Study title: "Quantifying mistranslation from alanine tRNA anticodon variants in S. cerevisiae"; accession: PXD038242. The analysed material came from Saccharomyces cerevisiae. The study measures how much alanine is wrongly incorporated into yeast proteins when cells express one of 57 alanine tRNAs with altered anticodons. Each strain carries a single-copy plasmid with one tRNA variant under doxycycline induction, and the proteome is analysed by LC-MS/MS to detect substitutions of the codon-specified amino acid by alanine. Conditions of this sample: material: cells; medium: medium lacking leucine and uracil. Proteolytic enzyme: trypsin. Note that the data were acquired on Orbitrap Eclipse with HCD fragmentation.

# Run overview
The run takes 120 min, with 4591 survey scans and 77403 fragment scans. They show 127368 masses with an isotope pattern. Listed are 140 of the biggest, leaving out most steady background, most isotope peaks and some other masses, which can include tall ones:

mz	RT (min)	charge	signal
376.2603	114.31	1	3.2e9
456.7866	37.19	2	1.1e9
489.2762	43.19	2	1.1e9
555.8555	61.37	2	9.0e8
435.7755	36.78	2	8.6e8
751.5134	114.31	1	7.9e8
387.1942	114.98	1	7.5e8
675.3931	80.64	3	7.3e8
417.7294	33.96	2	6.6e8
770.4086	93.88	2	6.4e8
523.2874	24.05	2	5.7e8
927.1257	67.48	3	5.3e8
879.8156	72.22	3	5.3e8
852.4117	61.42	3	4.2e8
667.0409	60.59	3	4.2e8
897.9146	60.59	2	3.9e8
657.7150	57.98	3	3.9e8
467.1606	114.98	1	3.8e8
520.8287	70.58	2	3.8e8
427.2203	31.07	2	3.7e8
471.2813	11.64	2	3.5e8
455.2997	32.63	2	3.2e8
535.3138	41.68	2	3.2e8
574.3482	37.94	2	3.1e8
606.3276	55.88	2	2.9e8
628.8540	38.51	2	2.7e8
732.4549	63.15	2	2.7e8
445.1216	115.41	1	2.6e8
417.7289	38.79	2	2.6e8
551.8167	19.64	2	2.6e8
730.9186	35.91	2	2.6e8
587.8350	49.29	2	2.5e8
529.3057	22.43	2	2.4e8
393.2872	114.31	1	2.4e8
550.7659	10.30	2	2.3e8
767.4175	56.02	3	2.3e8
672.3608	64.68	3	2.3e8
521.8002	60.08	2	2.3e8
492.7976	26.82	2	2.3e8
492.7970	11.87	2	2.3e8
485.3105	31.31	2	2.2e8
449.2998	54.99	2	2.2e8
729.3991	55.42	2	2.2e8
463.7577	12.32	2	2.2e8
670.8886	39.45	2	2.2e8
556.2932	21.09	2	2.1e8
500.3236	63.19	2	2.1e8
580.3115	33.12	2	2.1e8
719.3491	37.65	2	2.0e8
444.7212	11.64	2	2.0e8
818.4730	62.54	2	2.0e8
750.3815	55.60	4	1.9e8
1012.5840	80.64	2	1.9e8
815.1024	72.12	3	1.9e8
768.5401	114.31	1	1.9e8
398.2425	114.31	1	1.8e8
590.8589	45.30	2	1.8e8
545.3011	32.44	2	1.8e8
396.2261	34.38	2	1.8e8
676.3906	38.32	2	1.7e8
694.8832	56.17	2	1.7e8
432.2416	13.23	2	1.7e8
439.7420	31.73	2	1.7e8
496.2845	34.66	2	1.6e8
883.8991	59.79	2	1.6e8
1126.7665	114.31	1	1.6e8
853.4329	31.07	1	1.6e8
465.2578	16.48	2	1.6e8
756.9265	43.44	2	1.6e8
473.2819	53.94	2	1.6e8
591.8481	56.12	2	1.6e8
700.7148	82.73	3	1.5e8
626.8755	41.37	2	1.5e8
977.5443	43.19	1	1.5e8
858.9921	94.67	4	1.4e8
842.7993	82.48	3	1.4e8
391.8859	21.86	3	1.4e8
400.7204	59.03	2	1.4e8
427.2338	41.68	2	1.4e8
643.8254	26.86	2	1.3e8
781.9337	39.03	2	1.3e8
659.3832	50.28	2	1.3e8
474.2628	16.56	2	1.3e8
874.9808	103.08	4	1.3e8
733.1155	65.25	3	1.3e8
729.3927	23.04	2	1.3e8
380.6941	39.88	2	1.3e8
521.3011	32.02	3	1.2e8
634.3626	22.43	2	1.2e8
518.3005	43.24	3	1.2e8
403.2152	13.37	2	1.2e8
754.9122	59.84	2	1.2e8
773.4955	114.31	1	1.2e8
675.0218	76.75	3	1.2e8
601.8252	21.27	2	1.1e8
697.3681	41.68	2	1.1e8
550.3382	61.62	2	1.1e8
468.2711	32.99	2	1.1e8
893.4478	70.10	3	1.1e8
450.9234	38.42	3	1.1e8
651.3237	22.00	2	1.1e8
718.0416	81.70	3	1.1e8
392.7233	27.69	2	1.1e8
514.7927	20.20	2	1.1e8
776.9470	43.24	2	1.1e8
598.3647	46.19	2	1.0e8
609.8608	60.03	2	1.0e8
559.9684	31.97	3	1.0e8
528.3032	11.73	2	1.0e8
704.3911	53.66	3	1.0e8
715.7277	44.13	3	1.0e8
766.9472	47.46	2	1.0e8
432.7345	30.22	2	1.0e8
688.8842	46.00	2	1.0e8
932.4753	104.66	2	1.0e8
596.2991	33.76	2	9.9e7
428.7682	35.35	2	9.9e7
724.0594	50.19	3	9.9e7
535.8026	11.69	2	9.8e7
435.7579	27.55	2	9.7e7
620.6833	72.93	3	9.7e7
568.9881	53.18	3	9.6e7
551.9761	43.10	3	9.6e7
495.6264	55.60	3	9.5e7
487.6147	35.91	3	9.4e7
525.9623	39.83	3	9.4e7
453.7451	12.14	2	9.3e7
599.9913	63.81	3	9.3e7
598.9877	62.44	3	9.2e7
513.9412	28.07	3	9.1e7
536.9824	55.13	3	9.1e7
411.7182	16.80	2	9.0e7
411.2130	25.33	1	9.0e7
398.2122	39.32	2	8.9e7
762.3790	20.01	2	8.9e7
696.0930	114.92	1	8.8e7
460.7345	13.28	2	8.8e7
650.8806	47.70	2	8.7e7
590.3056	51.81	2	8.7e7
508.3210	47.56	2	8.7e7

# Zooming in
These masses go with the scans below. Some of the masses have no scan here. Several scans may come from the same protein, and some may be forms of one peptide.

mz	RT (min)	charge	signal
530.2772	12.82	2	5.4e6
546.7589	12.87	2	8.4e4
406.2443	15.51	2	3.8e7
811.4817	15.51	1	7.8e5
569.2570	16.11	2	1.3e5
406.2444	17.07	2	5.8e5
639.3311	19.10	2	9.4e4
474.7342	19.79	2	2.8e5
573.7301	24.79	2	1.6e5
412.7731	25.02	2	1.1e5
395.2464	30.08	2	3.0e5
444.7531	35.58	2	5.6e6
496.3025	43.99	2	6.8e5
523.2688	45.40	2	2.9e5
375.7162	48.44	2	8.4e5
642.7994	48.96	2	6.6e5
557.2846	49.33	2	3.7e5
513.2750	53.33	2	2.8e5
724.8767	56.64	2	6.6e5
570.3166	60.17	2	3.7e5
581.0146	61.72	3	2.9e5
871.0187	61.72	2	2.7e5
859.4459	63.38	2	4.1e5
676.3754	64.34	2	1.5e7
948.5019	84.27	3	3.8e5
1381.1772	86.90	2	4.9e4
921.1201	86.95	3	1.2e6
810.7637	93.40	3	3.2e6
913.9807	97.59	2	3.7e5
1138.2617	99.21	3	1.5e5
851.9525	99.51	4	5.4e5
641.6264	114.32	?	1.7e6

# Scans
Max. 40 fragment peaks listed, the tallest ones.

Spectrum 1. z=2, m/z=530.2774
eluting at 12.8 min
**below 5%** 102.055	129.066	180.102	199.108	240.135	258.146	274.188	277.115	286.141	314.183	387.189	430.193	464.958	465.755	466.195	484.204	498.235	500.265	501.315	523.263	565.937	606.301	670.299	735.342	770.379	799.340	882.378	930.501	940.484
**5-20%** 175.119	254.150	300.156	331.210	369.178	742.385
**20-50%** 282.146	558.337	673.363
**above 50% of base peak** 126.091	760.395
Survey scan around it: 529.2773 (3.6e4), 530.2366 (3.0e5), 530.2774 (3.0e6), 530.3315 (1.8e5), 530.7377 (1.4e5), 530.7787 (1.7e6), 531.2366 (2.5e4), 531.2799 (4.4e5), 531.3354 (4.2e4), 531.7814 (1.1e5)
Candidate peptides:
1. EK(+42.01)SDGK(+42.01)GVR [0.90]
Peak annotations:
- 102.055: a1
- 126.091: K(ac)-NH3 immonium
- 175.119: y1
- 240.135: int. K(+42.01)S-H2O
- 258.146: int. K(+42.01)S
- 274.188: y2
- 282.146: b2-H2O
- 300.156: b2
- 314.183: y3-NH3
- 331.210: y3
- 369.178: b3-H2O
- 387.189: b3
- 430.193: int. K(+42.01)SDG
- 465.755: y8²⁺
- 484.204: b4-H2O
- 501.315: y4
- 558.337: y5
- 673.363: y6
- 742.385: y7-H2O
- 760.395: y7
- 930.501: y8

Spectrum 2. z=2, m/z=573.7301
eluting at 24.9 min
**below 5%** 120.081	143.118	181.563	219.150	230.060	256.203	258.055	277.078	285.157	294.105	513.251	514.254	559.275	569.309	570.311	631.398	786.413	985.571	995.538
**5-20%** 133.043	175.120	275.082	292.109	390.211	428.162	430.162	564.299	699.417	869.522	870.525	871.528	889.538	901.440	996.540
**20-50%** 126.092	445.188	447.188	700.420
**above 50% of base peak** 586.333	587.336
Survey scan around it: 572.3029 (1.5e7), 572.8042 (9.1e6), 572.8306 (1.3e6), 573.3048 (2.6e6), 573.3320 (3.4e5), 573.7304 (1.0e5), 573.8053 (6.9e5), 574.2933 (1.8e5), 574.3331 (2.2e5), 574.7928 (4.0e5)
Candidate peptides:
1. GFSTC(+57.02)VC(+57.02)C(+57.02)R [0.90]
Peak annotations:
- 120.081: F immonium
- 133.043: C(cam) immonium
- 175.120: y1
- 428.162: y6²⁺

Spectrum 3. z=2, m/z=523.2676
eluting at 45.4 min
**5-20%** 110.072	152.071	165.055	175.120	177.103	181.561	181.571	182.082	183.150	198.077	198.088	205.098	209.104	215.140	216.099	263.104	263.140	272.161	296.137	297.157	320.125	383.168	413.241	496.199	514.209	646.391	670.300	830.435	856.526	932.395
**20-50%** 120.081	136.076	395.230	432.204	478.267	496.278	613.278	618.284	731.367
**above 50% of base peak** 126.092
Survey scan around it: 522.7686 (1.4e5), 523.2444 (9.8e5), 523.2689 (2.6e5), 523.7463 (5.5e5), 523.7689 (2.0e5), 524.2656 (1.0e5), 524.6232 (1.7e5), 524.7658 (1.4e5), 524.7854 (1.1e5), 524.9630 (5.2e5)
Candidate peptides:
1. NTVLWPC(+57.02)R [0.99]
Peak annotations:
- 175.120: y1
- 198.088: b2-H2O
- 216.099: b2
- 297.157: b3-H2O
- 432.204: y3
- 618.284: y4
- 731.367: y5
- 830.435: y6

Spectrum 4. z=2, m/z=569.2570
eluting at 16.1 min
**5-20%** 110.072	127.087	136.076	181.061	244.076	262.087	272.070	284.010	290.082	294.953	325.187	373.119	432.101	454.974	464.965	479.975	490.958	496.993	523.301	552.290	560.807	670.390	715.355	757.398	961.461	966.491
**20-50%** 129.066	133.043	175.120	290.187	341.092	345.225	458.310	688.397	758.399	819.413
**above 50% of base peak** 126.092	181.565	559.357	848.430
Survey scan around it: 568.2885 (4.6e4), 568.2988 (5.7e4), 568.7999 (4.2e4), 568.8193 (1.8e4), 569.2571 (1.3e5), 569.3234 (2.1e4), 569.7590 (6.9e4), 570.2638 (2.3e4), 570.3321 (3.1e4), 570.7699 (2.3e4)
Candidate peptides:
1. EC(+57.02)C(+57.02)ETIK(+42.01)R [0.99]
Peak annotations:
- 126.092: K(ac)-NH3 immonium
- 133.043: C(cam) immonium
- 175.120: y1
- 262.087: a2
- 272.070: b2-H2O
- 290.082: b2
- 345.225: y2
- 432.101: b3-H2O
- 458.310: y3
- 559.357: y4
- 670.390: y5-H2O
- 688.397: y5
- 848.430: y6

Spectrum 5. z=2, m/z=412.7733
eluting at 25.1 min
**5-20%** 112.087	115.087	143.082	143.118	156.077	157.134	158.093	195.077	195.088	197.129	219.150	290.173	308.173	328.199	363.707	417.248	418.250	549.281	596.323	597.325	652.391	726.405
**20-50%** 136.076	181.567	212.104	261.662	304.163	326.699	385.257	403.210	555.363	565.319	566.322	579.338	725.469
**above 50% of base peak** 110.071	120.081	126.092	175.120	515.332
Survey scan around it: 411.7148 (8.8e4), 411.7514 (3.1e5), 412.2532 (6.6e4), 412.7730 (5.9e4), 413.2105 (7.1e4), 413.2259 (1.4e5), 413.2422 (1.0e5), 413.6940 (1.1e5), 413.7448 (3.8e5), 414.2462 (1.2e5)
Candidate peptides: not identified

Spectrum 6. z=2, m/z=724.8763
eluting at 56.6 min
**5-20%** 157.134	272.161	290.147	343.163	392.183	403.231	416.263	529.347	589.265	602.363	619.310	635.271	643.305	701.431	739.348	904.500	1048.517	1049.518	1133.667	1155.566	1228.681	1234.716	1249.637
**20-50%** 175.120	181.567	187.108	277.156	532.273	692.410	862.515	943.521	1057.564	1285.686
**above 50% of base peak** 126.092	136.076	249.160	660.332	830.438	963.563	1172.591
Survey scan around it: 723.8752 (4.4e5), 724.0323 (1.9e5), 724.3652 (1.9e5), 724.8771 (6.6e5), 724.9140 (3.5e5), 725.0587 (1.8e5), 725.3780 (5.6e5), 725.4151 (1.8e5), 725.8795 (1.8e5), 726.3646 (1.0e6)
Candidate peptides:
1. YLDNLK(+42.01)QEIDR [0.99]
Peak annotations:
- 126.092: K(ac)-NH3 immonium
- 136.076: Y immonium
- 175.120: y1
- 249.160: a2
- 277.156: b2
- 290.147: y2
- 343.163: int. LDN
- 392.183: b3
- 403.231: y3
- 532.273: y4
- 619.310: b5
- 643.305: y5-NH3
- 660.332: y5
- 830.438: y6
- 943.521: y7
- 1057.564: y8
- 1155.566: y9-NH3
- 1172.591: y9
- 1285.686: y10

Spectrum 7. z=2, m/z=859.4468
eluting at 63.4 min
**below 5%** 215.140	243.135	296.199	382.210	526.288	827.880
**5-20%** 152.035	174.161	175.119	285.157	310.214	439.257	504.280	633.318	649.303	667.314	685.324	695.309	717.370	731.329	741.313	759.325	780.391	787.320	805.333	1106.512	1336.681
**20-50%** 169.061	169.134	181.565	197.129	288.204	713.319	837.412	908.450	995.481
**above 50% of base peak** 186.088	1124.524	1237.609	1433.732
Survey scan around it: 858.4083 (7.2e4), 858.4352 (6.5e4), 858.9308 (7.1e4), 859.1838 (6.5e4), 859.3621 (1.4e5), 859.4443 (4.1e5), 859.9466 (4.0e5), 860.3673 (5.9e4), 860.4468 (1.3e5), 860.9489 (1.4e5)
Candidate peptides:
1. GQVPVIESAGFETDLR [0.99]
Peak annotations:
- 169.061: b2-NH3
- 169.134: int. VP-CO
- 175.119: y1
- 186.088: b2
- 197.129: int. VP
- 215.140: int. IE-CO
- 243.135: int. IE
- 285.157: b3
- 288.204: y2
- 296.199: int. VPV
- 310.214: int. PVI
- 382.210: b4
- 439.257: int. PVIE
- 504.280: y4
- 526.288: int. PVIES
- 633.318: y5
- 717.370: y13²⁺
- 780.391: y6
- 837.412: y7
- 908.450: y8
- 995.481: y9
- 1106.512: y10-H2O
- 1124.524: y10
- 1237.609: y11
- 1336.681: y12
- 1433.732: y13

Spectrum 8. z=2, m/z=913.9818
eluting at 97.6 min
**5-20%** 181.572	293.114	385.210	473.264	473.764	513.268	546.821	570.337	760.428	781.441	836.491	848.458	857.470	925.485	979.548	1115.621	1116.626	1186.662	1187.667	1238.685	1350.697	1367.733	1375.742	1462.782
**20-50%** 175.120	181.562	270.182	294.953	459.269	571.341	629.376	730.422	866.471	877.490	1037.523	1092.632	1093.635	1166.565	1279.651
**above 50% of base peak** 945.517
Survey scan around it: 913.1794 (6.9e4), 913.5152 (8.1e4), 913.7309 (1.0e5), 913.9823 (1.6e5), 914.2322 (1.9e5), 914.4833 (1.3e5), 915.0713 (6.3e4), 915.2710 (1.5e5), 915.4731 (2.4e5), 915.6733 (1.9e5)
Candidate peptides: unknown

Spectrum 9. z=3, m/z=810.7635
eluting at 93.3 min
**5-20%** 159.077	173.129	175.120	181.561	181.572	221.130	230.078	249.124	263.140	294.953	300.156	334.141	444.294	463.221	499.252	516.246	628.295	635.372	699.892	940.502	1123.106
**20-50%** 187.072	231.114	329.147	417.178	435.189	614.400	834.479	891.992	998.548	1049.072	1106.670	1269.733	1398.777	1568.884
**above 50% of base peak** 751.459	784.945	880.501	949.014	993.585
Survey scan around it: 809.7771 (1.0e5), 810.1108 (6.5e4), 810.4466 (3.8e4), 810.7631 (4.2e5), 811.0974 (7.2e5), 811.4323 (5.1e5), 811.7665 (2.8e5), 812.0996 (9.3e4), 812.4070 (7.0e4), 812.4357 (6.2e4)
Candidate peptides:
1. GEFTVNDVK(+42.01)EYLLEHGLK(+42.01)VR [0.90]
Peak annotations:
- 159.077: a2
- 175.120: y1
- 187.072: b2
- 221.130: int. FT-CO
- 230.078: int. ND
- 231.114: int. FT-H2O
- 249.124: int. FT
- 300.156: int. K(+42.01)E
- 329.147: int. VND
- 334.141: b3
- 417.178: b4-H2O
- 435.189: b4
- 444.294: y3
- 463.221: int. K(+42.01)EY
- 499.252: int. NDVK(+42.01)
- 516.246: b5-H2O
- 614.400: y5
- 635.372: y10²⁺
- 699.892: y11²⁺
- 751.459: y6
- 784.945: y12²⁺
- 834.479: y13²⁺
- 880.501: y7
- 891.992: y14²⁺
- 940.502: y15-NH3²⁺
- 949.014: y15²⁺
- 993.585: y8
- 998.548: y16²⁺
- 1049.072: y17²⁺
- 1106.670: y9
- 1269.733: y10
- 1398.777: y11
- 1568.884: y12

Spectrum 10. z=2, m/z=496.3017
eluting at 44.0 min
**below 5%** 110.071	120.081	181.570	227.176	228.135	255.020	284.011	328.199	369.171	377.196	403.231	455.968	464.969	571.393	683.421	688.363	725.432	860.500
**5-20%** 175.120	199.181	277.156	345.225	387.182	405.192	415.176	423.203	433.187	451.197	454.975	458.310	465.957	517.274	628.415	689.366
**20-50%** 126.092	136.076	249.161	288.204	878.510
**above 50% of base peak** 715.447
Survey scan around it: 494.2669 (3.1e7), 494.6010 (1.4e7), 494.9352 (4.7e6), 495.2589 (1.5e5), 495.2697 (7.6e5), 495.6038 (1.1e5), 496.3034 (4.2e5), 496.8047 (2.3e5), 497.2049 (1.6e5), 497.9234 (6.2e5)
Candidate peptides:
1. IYSGLLK(+42.01)R [0.99]
Peak annotations:
- 126.092: K(ac)-NH3 immonium
- 136.076: Y immonium
- 175.120: y1
- 199.181: int. LL-CO
- 227.176: int. LL
- 249.161: a2
- 277.156: b2
- 328.199: y2-NH3
- 345.225: y2
- 458.310: y3
- 571.393: y4
- 628.415: y5
- 715.447: y6
- 860.500: y7-H2O
- 878.510: y7

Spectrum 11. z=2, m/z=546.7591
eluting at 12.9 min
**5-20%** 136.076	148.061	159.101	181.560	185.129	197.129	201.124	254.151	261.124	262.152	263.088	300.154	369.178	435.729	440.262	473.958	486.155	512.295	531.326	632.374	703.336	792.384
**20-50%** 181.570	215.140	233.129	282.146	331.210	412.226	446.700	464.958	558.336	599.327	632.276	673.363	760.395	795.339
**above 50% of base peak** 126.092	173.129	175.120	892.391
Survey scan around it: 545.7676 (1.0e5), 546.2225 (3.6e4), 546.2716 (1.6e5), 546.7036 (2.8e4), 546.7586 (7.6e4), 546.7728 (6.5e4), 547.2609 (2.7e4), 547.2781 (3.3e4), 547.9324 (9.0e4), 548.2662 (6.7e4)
Candidate peptides:
1. TVPYNNNDR [0.80]
Peak annotations:
- 136.076: Y immonium
- 173.129: a2
- 175.120: y1
- 201.124: b2
- 446.700: y7²⁺
- 632.276: y5
- 795.339: y6
- 892.391: y7

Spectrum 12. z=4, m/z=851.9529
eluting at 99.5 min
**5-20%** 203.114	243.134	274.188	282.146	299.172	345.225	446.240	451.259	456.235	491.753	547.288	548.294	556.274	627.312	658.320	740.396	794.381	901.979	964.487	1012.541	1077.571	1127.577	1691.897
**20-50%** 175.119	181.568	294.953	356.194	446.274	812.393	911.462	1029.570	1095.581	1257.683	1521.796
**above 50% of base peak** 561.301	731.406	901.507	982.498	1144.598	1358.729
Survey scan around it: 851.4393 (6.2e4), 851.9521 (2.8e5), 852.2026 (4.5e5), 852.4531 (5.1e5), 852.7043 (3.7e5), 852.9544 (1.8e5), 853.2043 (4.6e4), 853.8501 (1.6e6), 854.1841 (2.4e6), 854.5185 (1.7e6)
Candidate peptides: none found

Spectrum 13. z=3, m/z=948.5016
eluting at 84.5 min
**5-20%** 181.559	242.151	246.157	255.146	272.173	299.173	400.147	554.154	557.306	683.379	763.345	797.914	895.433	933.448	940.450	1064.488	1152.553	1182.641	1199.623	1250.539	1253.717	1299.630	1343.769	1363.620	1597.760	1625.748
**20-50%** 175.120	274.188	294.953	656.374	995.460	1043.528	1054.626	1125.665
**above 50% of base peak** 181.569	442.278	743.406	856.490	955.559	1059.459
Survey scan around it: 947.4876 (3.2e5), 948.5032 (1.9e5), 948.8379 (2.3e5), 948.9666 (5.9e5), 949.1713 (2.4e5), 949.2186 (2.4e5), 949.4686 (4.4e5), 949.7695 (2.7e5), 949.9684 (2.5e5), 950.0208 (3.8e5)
Candidate peptides:
1. GDGTSPIETISK(+42.01)AYGAQAVVISVDPK(+42.01)R [0.35]
Peak annotations:
- 175.120: y1
- 242.151: int. K(+42.01)A
- 299.173: int. QAV
- 400.147: b5-H2O
- 442.278: y3
- 557.306: y4
- 656.374: y5
- 743.406: y6
- 856.490: y7
- 895.433: b18²⁺
- 955.559: y8
- 1054.626: y9
- 1125.665: y10
- 1253.717: y11

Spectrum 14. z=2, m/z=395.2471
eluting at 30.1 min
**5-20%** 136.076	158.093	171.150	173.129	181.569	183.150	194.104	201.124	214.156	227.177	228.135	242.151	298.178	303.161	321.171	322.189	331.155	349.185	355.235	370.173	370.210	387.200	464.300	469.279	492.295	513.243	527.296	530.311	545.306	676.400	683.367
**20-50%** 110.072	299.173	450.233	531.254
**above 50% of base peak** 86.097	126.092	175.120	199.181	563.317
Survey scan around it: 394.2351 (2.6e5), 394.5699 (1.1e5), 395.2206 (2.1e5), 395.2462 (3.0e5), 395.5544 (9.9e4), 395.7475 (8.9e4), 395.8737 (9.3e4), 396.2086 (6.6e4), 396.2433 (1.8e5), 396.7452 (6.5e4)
Candidate peptides:
1. LLLTSSR [0.90]
Peak annotations:
- 86.097: L/I immonium
- 158.093: y1-NH3
- 175.120: y1
- 199.181: a2
- 227.177: b2
- 349.185: y3
- 450.233: y4
- 545.306: y5-H2O
- 563.317: y5
- 676.400: y6

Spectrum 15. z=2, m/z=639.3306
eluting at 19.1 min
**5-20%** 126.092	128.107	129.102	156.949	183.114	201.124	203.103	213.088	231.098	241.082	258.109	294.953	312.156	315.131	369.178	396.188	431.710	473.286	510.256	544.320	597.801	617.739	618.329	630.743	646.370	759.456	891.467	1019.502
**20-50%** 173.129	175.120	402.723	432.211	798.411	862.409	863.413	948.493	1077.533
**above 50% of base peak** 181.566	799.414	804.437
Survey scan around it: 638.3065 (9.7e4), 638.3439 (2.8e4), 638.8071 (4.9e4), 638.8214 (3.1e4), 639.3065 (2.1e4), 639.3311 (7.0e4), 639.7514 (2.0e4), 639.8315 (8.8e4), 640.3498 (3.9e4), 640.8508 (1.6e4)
Candidate peptides:
1. VTEGSPYAK(+42.01)QR [0.99]
Peak annotations:
- 126.092: K(ac)-NH3 immonium
- 173.129: a2
- 175.120: y1
- 183.114: b2-H2O
- 201.124: b2
- 203.103: int. TE-CO
- 213.088: int. TE-H2O
- 231.098: int. TE
- 312.156: b3-H2O
- 369.178: b4-H2O
- 402.723: y6²⁺
- 473.286: y3
- 544.320: y4
- 804.437: y6
- 891.467: y7
- 948.493: y8
- 1077.533: y9

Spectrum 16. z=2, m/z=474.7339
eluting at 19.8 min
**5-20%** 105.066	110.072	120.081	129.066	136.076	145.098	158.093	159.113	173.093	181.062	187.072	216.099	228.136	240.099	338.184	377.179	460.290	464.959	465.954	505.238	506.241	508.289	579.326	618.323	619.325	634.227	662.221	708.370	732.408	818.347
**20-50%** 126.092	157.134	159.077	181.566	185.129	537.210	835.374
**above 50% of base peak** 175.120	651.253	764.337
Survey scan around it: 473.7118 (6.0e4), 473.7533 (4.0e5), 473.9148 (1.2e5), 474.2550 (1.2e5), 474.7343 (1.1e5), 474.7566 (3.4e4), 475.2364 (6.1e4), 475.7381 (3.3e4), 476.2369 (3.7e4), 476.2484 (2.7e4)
Candidate peptides:
1. LAINC(+57.02)SDR [0.99]
Peak annotations:
- 157.134: a2
- 158.093: y1-NH3
- 175.120: y1
- 185.129: b2
- 228.136: int. IN
- 377.179: y3
- 537.210: y4
- 634.227: y5-NH3
- 651.253: y5
- 764.337: y6
- 818.347: y7-NH3
- 835.374: y7

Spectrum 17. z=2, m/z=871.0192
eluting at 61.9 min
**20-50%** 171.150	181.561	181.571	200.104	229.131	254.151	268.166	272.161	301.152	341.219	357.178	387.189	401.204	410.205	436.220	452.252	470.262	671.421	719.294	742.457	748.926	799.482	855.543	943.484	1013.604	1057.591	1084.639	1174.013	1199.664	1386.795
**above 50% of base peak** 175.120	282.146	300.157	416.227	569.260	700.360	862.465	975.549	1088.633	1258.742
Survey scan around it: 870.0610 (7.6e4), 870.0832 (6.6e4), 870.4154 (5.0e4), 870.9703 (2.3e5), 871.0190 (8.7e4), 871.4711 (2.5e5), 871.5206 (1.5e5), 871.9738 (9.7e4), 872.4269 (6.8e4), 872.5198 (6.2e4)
Candidate peptides:
1. ILQQK(+42.01)LLSDK(+42.01)TLTR [0.40]
Peak annotations:
- 175.120: y1
- 387.189: int. DK(+42.01)T
- 748.926: y12-H2O²⁺
- 862.465: y7
- 975.549: y8
- 1088.633: y9
- 1258.742: y10
- 1386.795: y11

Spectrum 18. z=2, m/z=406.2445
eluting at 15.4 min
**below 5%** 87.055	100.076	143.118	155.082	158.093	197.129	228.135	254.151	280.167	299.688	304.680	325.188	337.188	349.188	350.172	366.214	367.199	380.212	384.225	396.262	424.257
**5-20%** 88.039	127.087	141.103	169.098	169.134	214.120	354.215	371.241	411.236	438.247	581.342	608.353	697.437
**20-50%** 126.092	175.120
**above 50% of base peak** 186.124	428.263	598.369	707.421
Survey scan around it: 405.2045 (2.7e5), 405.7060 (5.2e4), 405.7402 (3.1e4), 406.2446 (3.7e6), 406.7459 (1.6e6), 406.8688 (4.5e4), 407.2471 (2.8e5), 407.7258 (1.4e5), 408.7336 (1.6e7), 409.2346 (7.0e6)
Candidate peptides:
1. NVK(+42.01)GPVR [0.99]
Peak annotations:
- 87.055: a1
- 126.092: K(ac)-NH3 immonium
- 127.087: int. GP-CO
- 143.118: K(ac) immonium
- 155.082: int. GP
- 158.093: y1-NH3
- 169.134: int. PV-CO
- 175.120: y1
- 186.124: a2
- 197.129: int. PV
- 214.120: b2
- 228.135: int. K(+42.01)G
- 254.151: int. GPV
- 299.688: y5²⁺
- 325.188: int. K(+42.01)GP
- 354.215: y3-NH3
- 366.214: b3-H2O
- 367.199: b3-NH3
- 371.241: y3
- 384.225: b3
- 411.236: y4-NH3
- 424.257: int. VK(+42.01)GP
- 428.263: y4
- 581.342: y5-NH3
- 598.369: y5
- 697.437: y6

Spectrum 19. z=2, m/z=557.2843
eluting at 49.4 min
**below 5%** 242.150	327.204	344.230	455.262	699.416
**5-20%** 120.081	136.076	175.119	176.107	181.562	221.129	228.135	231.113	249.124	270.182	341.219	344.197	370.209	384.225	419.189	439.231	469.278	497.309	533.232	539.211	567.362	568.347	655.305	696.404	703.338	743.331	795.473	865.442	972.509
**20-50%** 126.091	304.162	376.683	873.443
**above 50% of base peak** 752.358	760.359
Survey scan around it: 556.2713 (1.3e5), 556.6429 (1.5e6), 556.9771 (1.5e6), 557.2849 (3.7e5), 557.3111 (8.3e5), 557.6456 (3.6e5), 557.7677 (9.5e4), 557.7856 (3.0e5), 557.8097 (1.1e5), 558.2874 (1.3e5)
Candidate peptides:
1. FTIPTDYTR [0.99]
Peak annotations:
- 120.081: F immonium
- 136.076: Y immonium
- 175.119: y1
- 221.129: a2
- 231.113: b2-H2O
- 249.124: b2
- 344.197: b3-H2O
- 376.683: y6²⁺
- 439.231: y3
- 655.305: y5
- 752.358: y6
- 865.442: y7

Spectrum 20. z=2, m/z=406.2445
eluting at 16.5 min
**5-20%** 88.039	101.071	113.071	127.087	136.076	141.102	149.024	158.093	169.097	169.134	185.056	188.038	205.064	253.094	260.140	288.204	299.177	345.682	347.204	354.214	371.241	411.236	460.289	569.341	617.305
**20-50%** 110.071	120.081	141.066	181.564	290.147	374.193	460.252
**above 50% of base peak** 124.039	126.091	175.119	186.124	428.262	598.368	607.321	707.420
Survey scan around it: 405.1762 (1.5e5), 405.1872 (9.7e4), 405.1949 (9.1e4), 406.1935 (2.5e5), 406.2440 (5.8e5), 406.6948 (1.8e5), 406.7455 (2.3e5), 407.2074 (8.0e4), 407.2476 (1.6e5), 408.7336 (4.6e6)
Same precursor as scan 18. The peaks in common include that scan's y1, y3, y4 and y5.
Candidate peptides:
1. NVK(+42.01)GPVR [0.98]
Peak annotations:
- 126.091: K(ac)-NH3 immonium
- 158.093: y1-NH3
- 175.119: y1
- 186.124: a2
- 354.214: y3-NH3
- 371.241: y3
- 411.236: y4-NH3
- 428.262: y4
- 598.368: y5

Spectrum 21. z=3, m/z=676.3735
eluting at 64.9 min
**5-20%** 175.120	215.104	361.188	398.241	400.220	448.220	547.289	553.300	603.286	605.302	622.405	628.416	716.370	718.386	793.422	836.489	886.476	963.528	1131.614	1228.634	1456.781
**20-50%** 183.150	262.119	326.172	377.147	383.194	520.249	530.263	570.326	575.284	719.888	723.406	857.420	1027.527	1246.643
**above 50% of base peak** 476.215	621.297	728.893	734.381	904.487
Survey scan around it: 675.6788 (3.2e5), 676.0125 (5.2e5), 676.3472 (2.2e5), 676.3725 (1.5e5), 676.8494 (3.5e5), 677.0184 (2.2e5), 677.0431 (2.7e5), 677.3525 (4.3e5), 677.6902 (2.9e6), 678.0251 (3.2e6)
Candidate peptides: no confident match

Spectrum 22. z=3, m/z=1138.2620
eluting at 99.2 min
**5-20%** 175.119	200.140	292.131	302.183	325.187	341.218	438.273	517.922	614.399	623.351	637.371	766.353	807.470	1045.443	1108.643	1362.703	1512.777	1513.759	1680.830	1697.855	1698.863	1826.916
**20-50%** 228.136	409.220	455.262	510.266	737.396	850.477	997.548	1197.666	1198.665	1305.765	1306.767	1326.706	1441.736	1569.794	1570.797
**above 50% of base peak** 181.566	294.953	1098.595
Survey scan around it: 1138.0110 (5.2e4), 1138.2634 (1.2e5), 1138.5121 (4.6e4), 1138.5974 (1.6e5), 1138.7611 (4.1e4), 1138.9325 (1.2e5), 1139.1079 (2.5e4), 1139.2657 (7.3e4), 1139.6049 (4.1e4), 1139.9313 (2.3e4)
Candidate peptides:
1. NLGK(+42.01)PVQLAQK(+42.01)YYQQGADEVTFLNITSFR [0.90]
Peak annotations:
- 175.119: y1
- 200.140: a2
- 228.136: b2
- 292.131: int. YQ
- 325.187: int. GK(+42.01)P
- 341.218: int. LGK(+42.01)
- 409.220: y3
- 438.273: int. LGK(+42.01)P
- 455.262: b4
- 510.266: y4
- 623.351: y5
- 637.371: int. PVQLAQ
- 737.396: y6
- 850.477: y7
- 997.548: y8
- 1098.595: y9
- 1197.666: y10
- 1198.665: y10 iso1
- 1326.706: y11
- 1441.736: y12
- 1512.777: y13
- 1569.794: y14
- 1570.797: y14 iso1
- 1680.830: y15-NH3
- 1697.855: y15
- 1698.863: y15 iso1

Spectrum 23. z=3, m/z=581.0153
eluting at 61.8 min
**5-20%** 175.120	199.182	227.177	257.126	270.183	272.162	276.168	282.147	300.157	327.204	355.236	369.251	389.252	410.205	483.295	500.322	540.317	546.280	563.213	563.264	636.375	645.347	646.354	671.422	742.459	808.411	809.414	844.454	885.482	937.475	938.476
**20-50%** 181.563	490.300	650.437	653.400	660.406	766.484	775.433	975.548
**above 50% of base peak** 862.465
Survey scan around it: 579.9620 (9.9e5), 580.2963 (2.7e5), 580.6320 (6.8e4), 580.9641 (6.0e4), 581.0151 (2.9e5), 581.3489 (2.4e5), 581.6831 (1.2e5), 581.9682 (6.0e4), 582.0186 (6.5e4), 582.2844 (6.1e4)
Candidate peptides:
1. ILQQK(+42.01)LLSDK(+42.01)TLTR [0.90]
Peak annotations:
- 175.120: y1
- 199.182: a2
- 227.177: b2
- 257.126: int. QQ
- 272.162: int. K(+42.01)T
- 276.168: y2
- 327.204: b5²⁺
- 355.236: b3
- 389.252: y3
- 483.295: b4
- 490.300: y4
- 540.317: int. LQQK(+42.01)
- 636.375: b5-NH3
- 653.400: b5
- 660.406: y5
- 766.484: b6
- 775.433: y6
- 844.454: y7-H2O
- 862.465: y7
- 975.548: y8

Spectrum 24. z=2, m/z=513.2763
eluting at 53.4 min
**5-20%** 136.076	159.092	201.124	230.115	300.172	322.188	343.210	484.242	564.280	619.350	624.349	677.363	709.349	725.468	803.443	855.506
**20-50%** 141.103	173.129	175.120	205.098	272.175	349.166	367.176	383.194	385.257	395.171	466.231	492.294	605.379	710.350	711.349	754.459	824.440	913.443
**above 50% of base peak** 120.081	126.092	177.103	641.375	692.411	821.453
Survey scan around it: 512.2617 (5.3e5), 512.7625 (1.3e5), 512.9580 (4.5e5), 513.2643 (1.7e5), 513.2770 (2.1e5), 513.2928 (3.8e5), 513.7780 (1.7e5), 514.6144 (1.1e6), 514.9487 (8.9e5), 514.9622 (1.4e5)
Candidate peptides:
1. GFESLK(+42.01)FR [0.99]
Peak annotations:
- 120.081: F immonium
- 126.092: K(ac)-NH3 immonium
- 175.120: y1
- 177.103: a2
- 205.098: b2
- 322.188: y2
- 492.294: y3
- 605.379: y4
- 692.411: y5
- 803.443: y6-H2O
- 821.453: y6

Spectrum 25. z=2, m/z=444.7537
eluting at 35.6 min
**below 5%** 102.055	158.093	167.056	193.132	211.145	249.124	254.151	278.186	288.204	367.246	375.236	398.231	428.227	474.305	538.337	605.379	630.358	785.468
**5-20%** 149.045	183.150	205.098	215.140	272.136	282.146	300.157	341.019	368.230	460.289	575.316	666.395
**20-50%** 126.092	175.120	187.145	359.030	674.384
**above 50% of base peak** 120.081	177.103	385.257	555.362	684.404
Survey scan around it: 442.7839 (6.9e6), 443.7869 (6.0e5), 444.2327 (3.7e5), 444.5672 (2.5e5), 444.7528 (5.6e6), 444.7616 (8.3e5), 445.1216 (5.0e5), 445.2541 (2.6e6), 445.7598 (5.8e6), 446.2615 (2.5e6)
Candidate peptides:
1. GFEK(+42.01)PIR [0.99]
Peak annotations:
- 102.055: E immonium
- 120.081: F immonium
- 126.092: K(ac)-NH3 immonium
- 158.093: y1-NH3
- 175.120: y1
- 177.103: a2
- 183.150: int. PI-CO
- 205.098: b2
- 211.145: int. PI
- 278.186: y4²⁺
- 282.146: int. EK(+42.01)-H2O
- 288.204: y2
- 300.157: int. EK(+42.01)
- 367.246: y3-H2O
- 368.230: y3-NH3
- 385.257: y3
- 538.337: y4-NH3
- 555.362: y4
- 666.395: y5-H2O
- 684.404: y5

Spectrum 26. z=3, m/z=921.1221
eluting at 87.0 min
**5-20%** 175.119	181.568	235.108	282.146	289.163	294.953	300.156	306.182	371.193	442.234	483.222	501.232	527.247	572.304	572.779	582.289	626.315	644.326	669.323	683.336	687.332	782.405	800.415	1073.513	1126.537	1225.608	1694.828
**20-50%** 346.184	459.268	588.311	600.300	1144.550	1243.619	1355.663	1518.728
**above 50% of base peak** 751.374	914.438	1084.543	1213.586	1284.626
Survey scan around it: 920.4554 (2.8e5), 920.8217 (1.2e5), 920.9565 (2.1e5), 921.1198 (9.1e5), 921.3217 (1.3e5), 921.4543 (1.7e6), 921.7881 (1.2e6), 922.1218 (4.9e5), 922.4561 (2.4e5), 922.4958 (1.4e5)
Candidate peptides:
1. SGADK(+42.01)VSIGTDAVYAAEK(+42.01)YYELGNR [0.85]
Peak annotations:
- 175.119: y1
- 235.108: int. YA
- 282.146: int. EK(+42.01)-H2O
- 289.163: y2
- 300.156: int. EK(+42.01)
- 346.184: y3
- 371.193: int. AEK(+42.01)
- 442.234: int. AAEK(+42.01)
- 459.268: y4
- 483.222: b5-H2O
- 501.232: b5
- 572.304: a6
- 572.779: b12²⁺
- 582.289: b6-H2O
- 588.311: y5
- 600.300: b6
- 669.323: b7-H2O
- 687.332: b7
- 751.374: y6
- 782.405: b8-H2O
- 800.415: b8
- 914.438: y7
- 1073.513: b11
- 1084.543: y8
- 1126.537: b12-H2O
- 1144.550: b12
- 1213.586: y9
- 1225.608: b13-H2O
- 1243.619: b13
- 1284.626: y10
- 1355.663: y11
- 1518.728: y12

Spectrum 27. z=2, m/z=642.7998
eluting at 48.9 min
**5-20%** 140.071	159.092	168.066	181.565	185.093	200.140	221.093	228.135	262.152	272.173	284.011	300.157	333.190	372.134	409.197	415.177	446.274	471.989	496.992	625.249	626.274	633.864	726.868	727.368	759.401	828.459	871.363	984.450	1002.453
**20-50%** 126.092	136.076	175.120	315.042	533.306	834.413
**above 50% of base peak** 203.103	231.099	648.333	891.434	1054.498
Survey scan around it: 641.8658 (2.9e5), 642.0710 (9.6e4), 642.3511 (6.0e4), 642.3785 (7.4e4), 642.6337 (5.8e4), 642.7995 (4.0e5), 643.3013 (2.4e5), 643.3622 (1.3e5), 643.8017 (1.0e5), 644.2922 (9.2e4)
Candidate peptides:
1. TEYGWDSLASR [0.99]
Peak annotations:
- 136.076: Y immonium
- 159.092: W immonium
- 175.120: y1
- 203.103: a2
- 221.093: int. YG
- 231.099: b2
- 262.152: y2
- 333.190: y3
- 409.197: y7-NH3²⁺
- 446.274: y4
- 533.306: y5
- 648.333: y6
- 834.413: y7
- 891.434: y8
- 1054.498: y9

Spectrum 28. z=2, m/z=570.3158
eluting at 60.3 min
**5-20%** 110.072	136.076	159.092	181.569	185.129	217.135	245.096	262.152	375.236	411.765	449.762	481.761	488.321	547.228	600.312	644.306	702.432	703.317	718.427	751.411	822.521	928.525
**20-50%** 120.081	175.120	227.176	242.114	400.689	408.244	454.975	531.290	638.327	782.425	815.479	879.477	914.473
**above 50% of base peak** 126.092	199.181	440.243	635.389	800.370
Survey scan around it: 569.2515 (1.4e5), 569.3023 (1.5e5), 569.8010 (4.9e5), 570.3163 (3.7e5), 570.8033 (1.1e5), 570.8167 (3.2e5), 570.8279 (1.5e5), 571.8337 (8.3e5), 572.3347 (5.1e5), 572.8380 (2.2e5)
Candidate peptides:
1. LILPGVGNYGH [0.75]
Peak annotations:
- 110.072: H immonium
- 136.076: Y immonium
- 199.181: a2
- 227.176: b2
- 400.689: y8²⁺
- 547.228: y5
- 703.317: y7
- 800.370: y8

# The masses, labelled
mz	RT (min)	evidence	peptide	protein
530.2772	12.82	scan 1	EK(+42.01)SDGK(+42.01)GVR	HIS7
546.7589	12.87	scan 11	TVPYNNNDR (uncertain)	CAF120, if the peptide is right
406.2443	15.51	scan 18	NVK(+42.01)GPVR	RPS28A (or a close relative)
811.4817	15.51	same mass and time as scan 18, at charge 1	NVK(+42.01)GPVR	RPS28A (or a close relative)
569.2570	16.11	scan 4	EC(+57.02)C(+57.02)ETIK(+42.01)R	VPS34
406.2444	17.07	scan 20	NVK(+42.01)GPVR	RPS28A (or a close relative)
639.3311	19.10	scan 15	VTEGSPYAK(+42.01)QR	CAF120
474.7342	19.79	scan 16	LAINC(+57.02)SDR	SWD1
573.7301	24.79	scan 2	GFSTC(+57.02)VC(+57.02)C(+57.02)R	ASI1
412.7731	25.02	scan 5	unknown	-
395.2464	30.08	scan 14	LLLTSSR	SWD1
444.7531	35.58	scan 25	GFEK(+42.01)PIR	HIS7
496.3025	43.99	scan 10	IYSGLLK(+42.01)R	SNU114
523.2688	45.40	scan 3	NTVLWPC(+57.02)R	ASI1
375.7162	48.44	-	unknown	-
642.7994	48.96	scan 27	TEYGWDSLASR	SNU114
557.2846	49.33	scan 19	FTIPTDYTR	SWD1
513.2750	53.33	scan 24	GFESLK(+42.01)FR	VPS34
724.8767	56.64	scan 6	YLDNLK(+42.01)QEIDR	SNU114
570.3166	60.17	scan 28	LILPGVGNYGH (uncertain)	HIS7, if the peptide is right
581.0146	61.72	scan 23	ILQQK(+42.01)LLSDK(+42.01)TLTR	ASI1
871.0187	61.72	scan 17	ILQQK(+42.01)LLSDK(+42.01)TLTR (only a guess)	ASI1, if the peptide is right
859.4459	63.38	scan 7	GQVPVIESAGFETDLR	SNU114
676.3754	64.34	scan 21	unknown	-
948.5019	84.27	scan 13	GDGTSPIETISK(+42.01)AYGAQAVVISVDPK(+42.01)R (only a guess)	HIS7, if the peptide is right
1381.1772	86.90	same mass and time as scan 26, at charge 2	SGADK(+42.01)VSIGTDAVYAAEK(+42.01)YYELGNR	HIS7
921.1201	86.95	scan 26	SGADK(+42.01)VSIGTDAVYAAEK(+42.01)YYELGNR	HIS7
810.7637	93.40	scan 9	GEFTVNDVK(+42.01)EYLLEHGLK(+42.01)VR	HIS7
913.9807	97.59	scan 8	unknown	-
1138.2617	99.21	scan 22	NLGK(+42.01)PVQLAQK(+42.01)YYQQGADEVTFLNITSFR	HIS7
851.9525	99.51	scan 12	unknown	-
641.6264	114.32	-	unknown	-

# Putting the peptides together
- Scans 1, 9, 22, 25 and 26: 5 peptides of Imidazole glycerol phosphate synthase hisHF (HIS7, P33734). These scans cover residues 64-70, 266-303, 356-380 and 529-548 of its 552 residues. Scans 13 and 28 may belong here too.
- Scans 2, 3 and 23: 3 peptides of ERAD-associated E3 ubiquitin-protein ligase ASI1 (ASI1, P54074). These scans cover residues 530-543, 577-584 and 600-608 of its 624 residues. Scan 17 may belong here too.
- Scans 4 and 24: 2 peptides of Phosphatidylinositol 3-kinase VPS34 (VPS34, P22543). These scans cover residues 140-147 and 543-550 of its 875 residues.
- Scans 6, 7, 10 and 27: 4 peptides of Pre-mRNA-splicing factor SNU114 (SNU114, P36048). These scans cover residues 177-187, 488-495, 753-763 and 904-919 of its 1008 residues.
- Scans 14, 16 and 19: 3 peptides of COMPASS component SWD1 (SWD1, P39706). These scans cover residues 86-92, 229-236 and 411-419 of its 426 residues.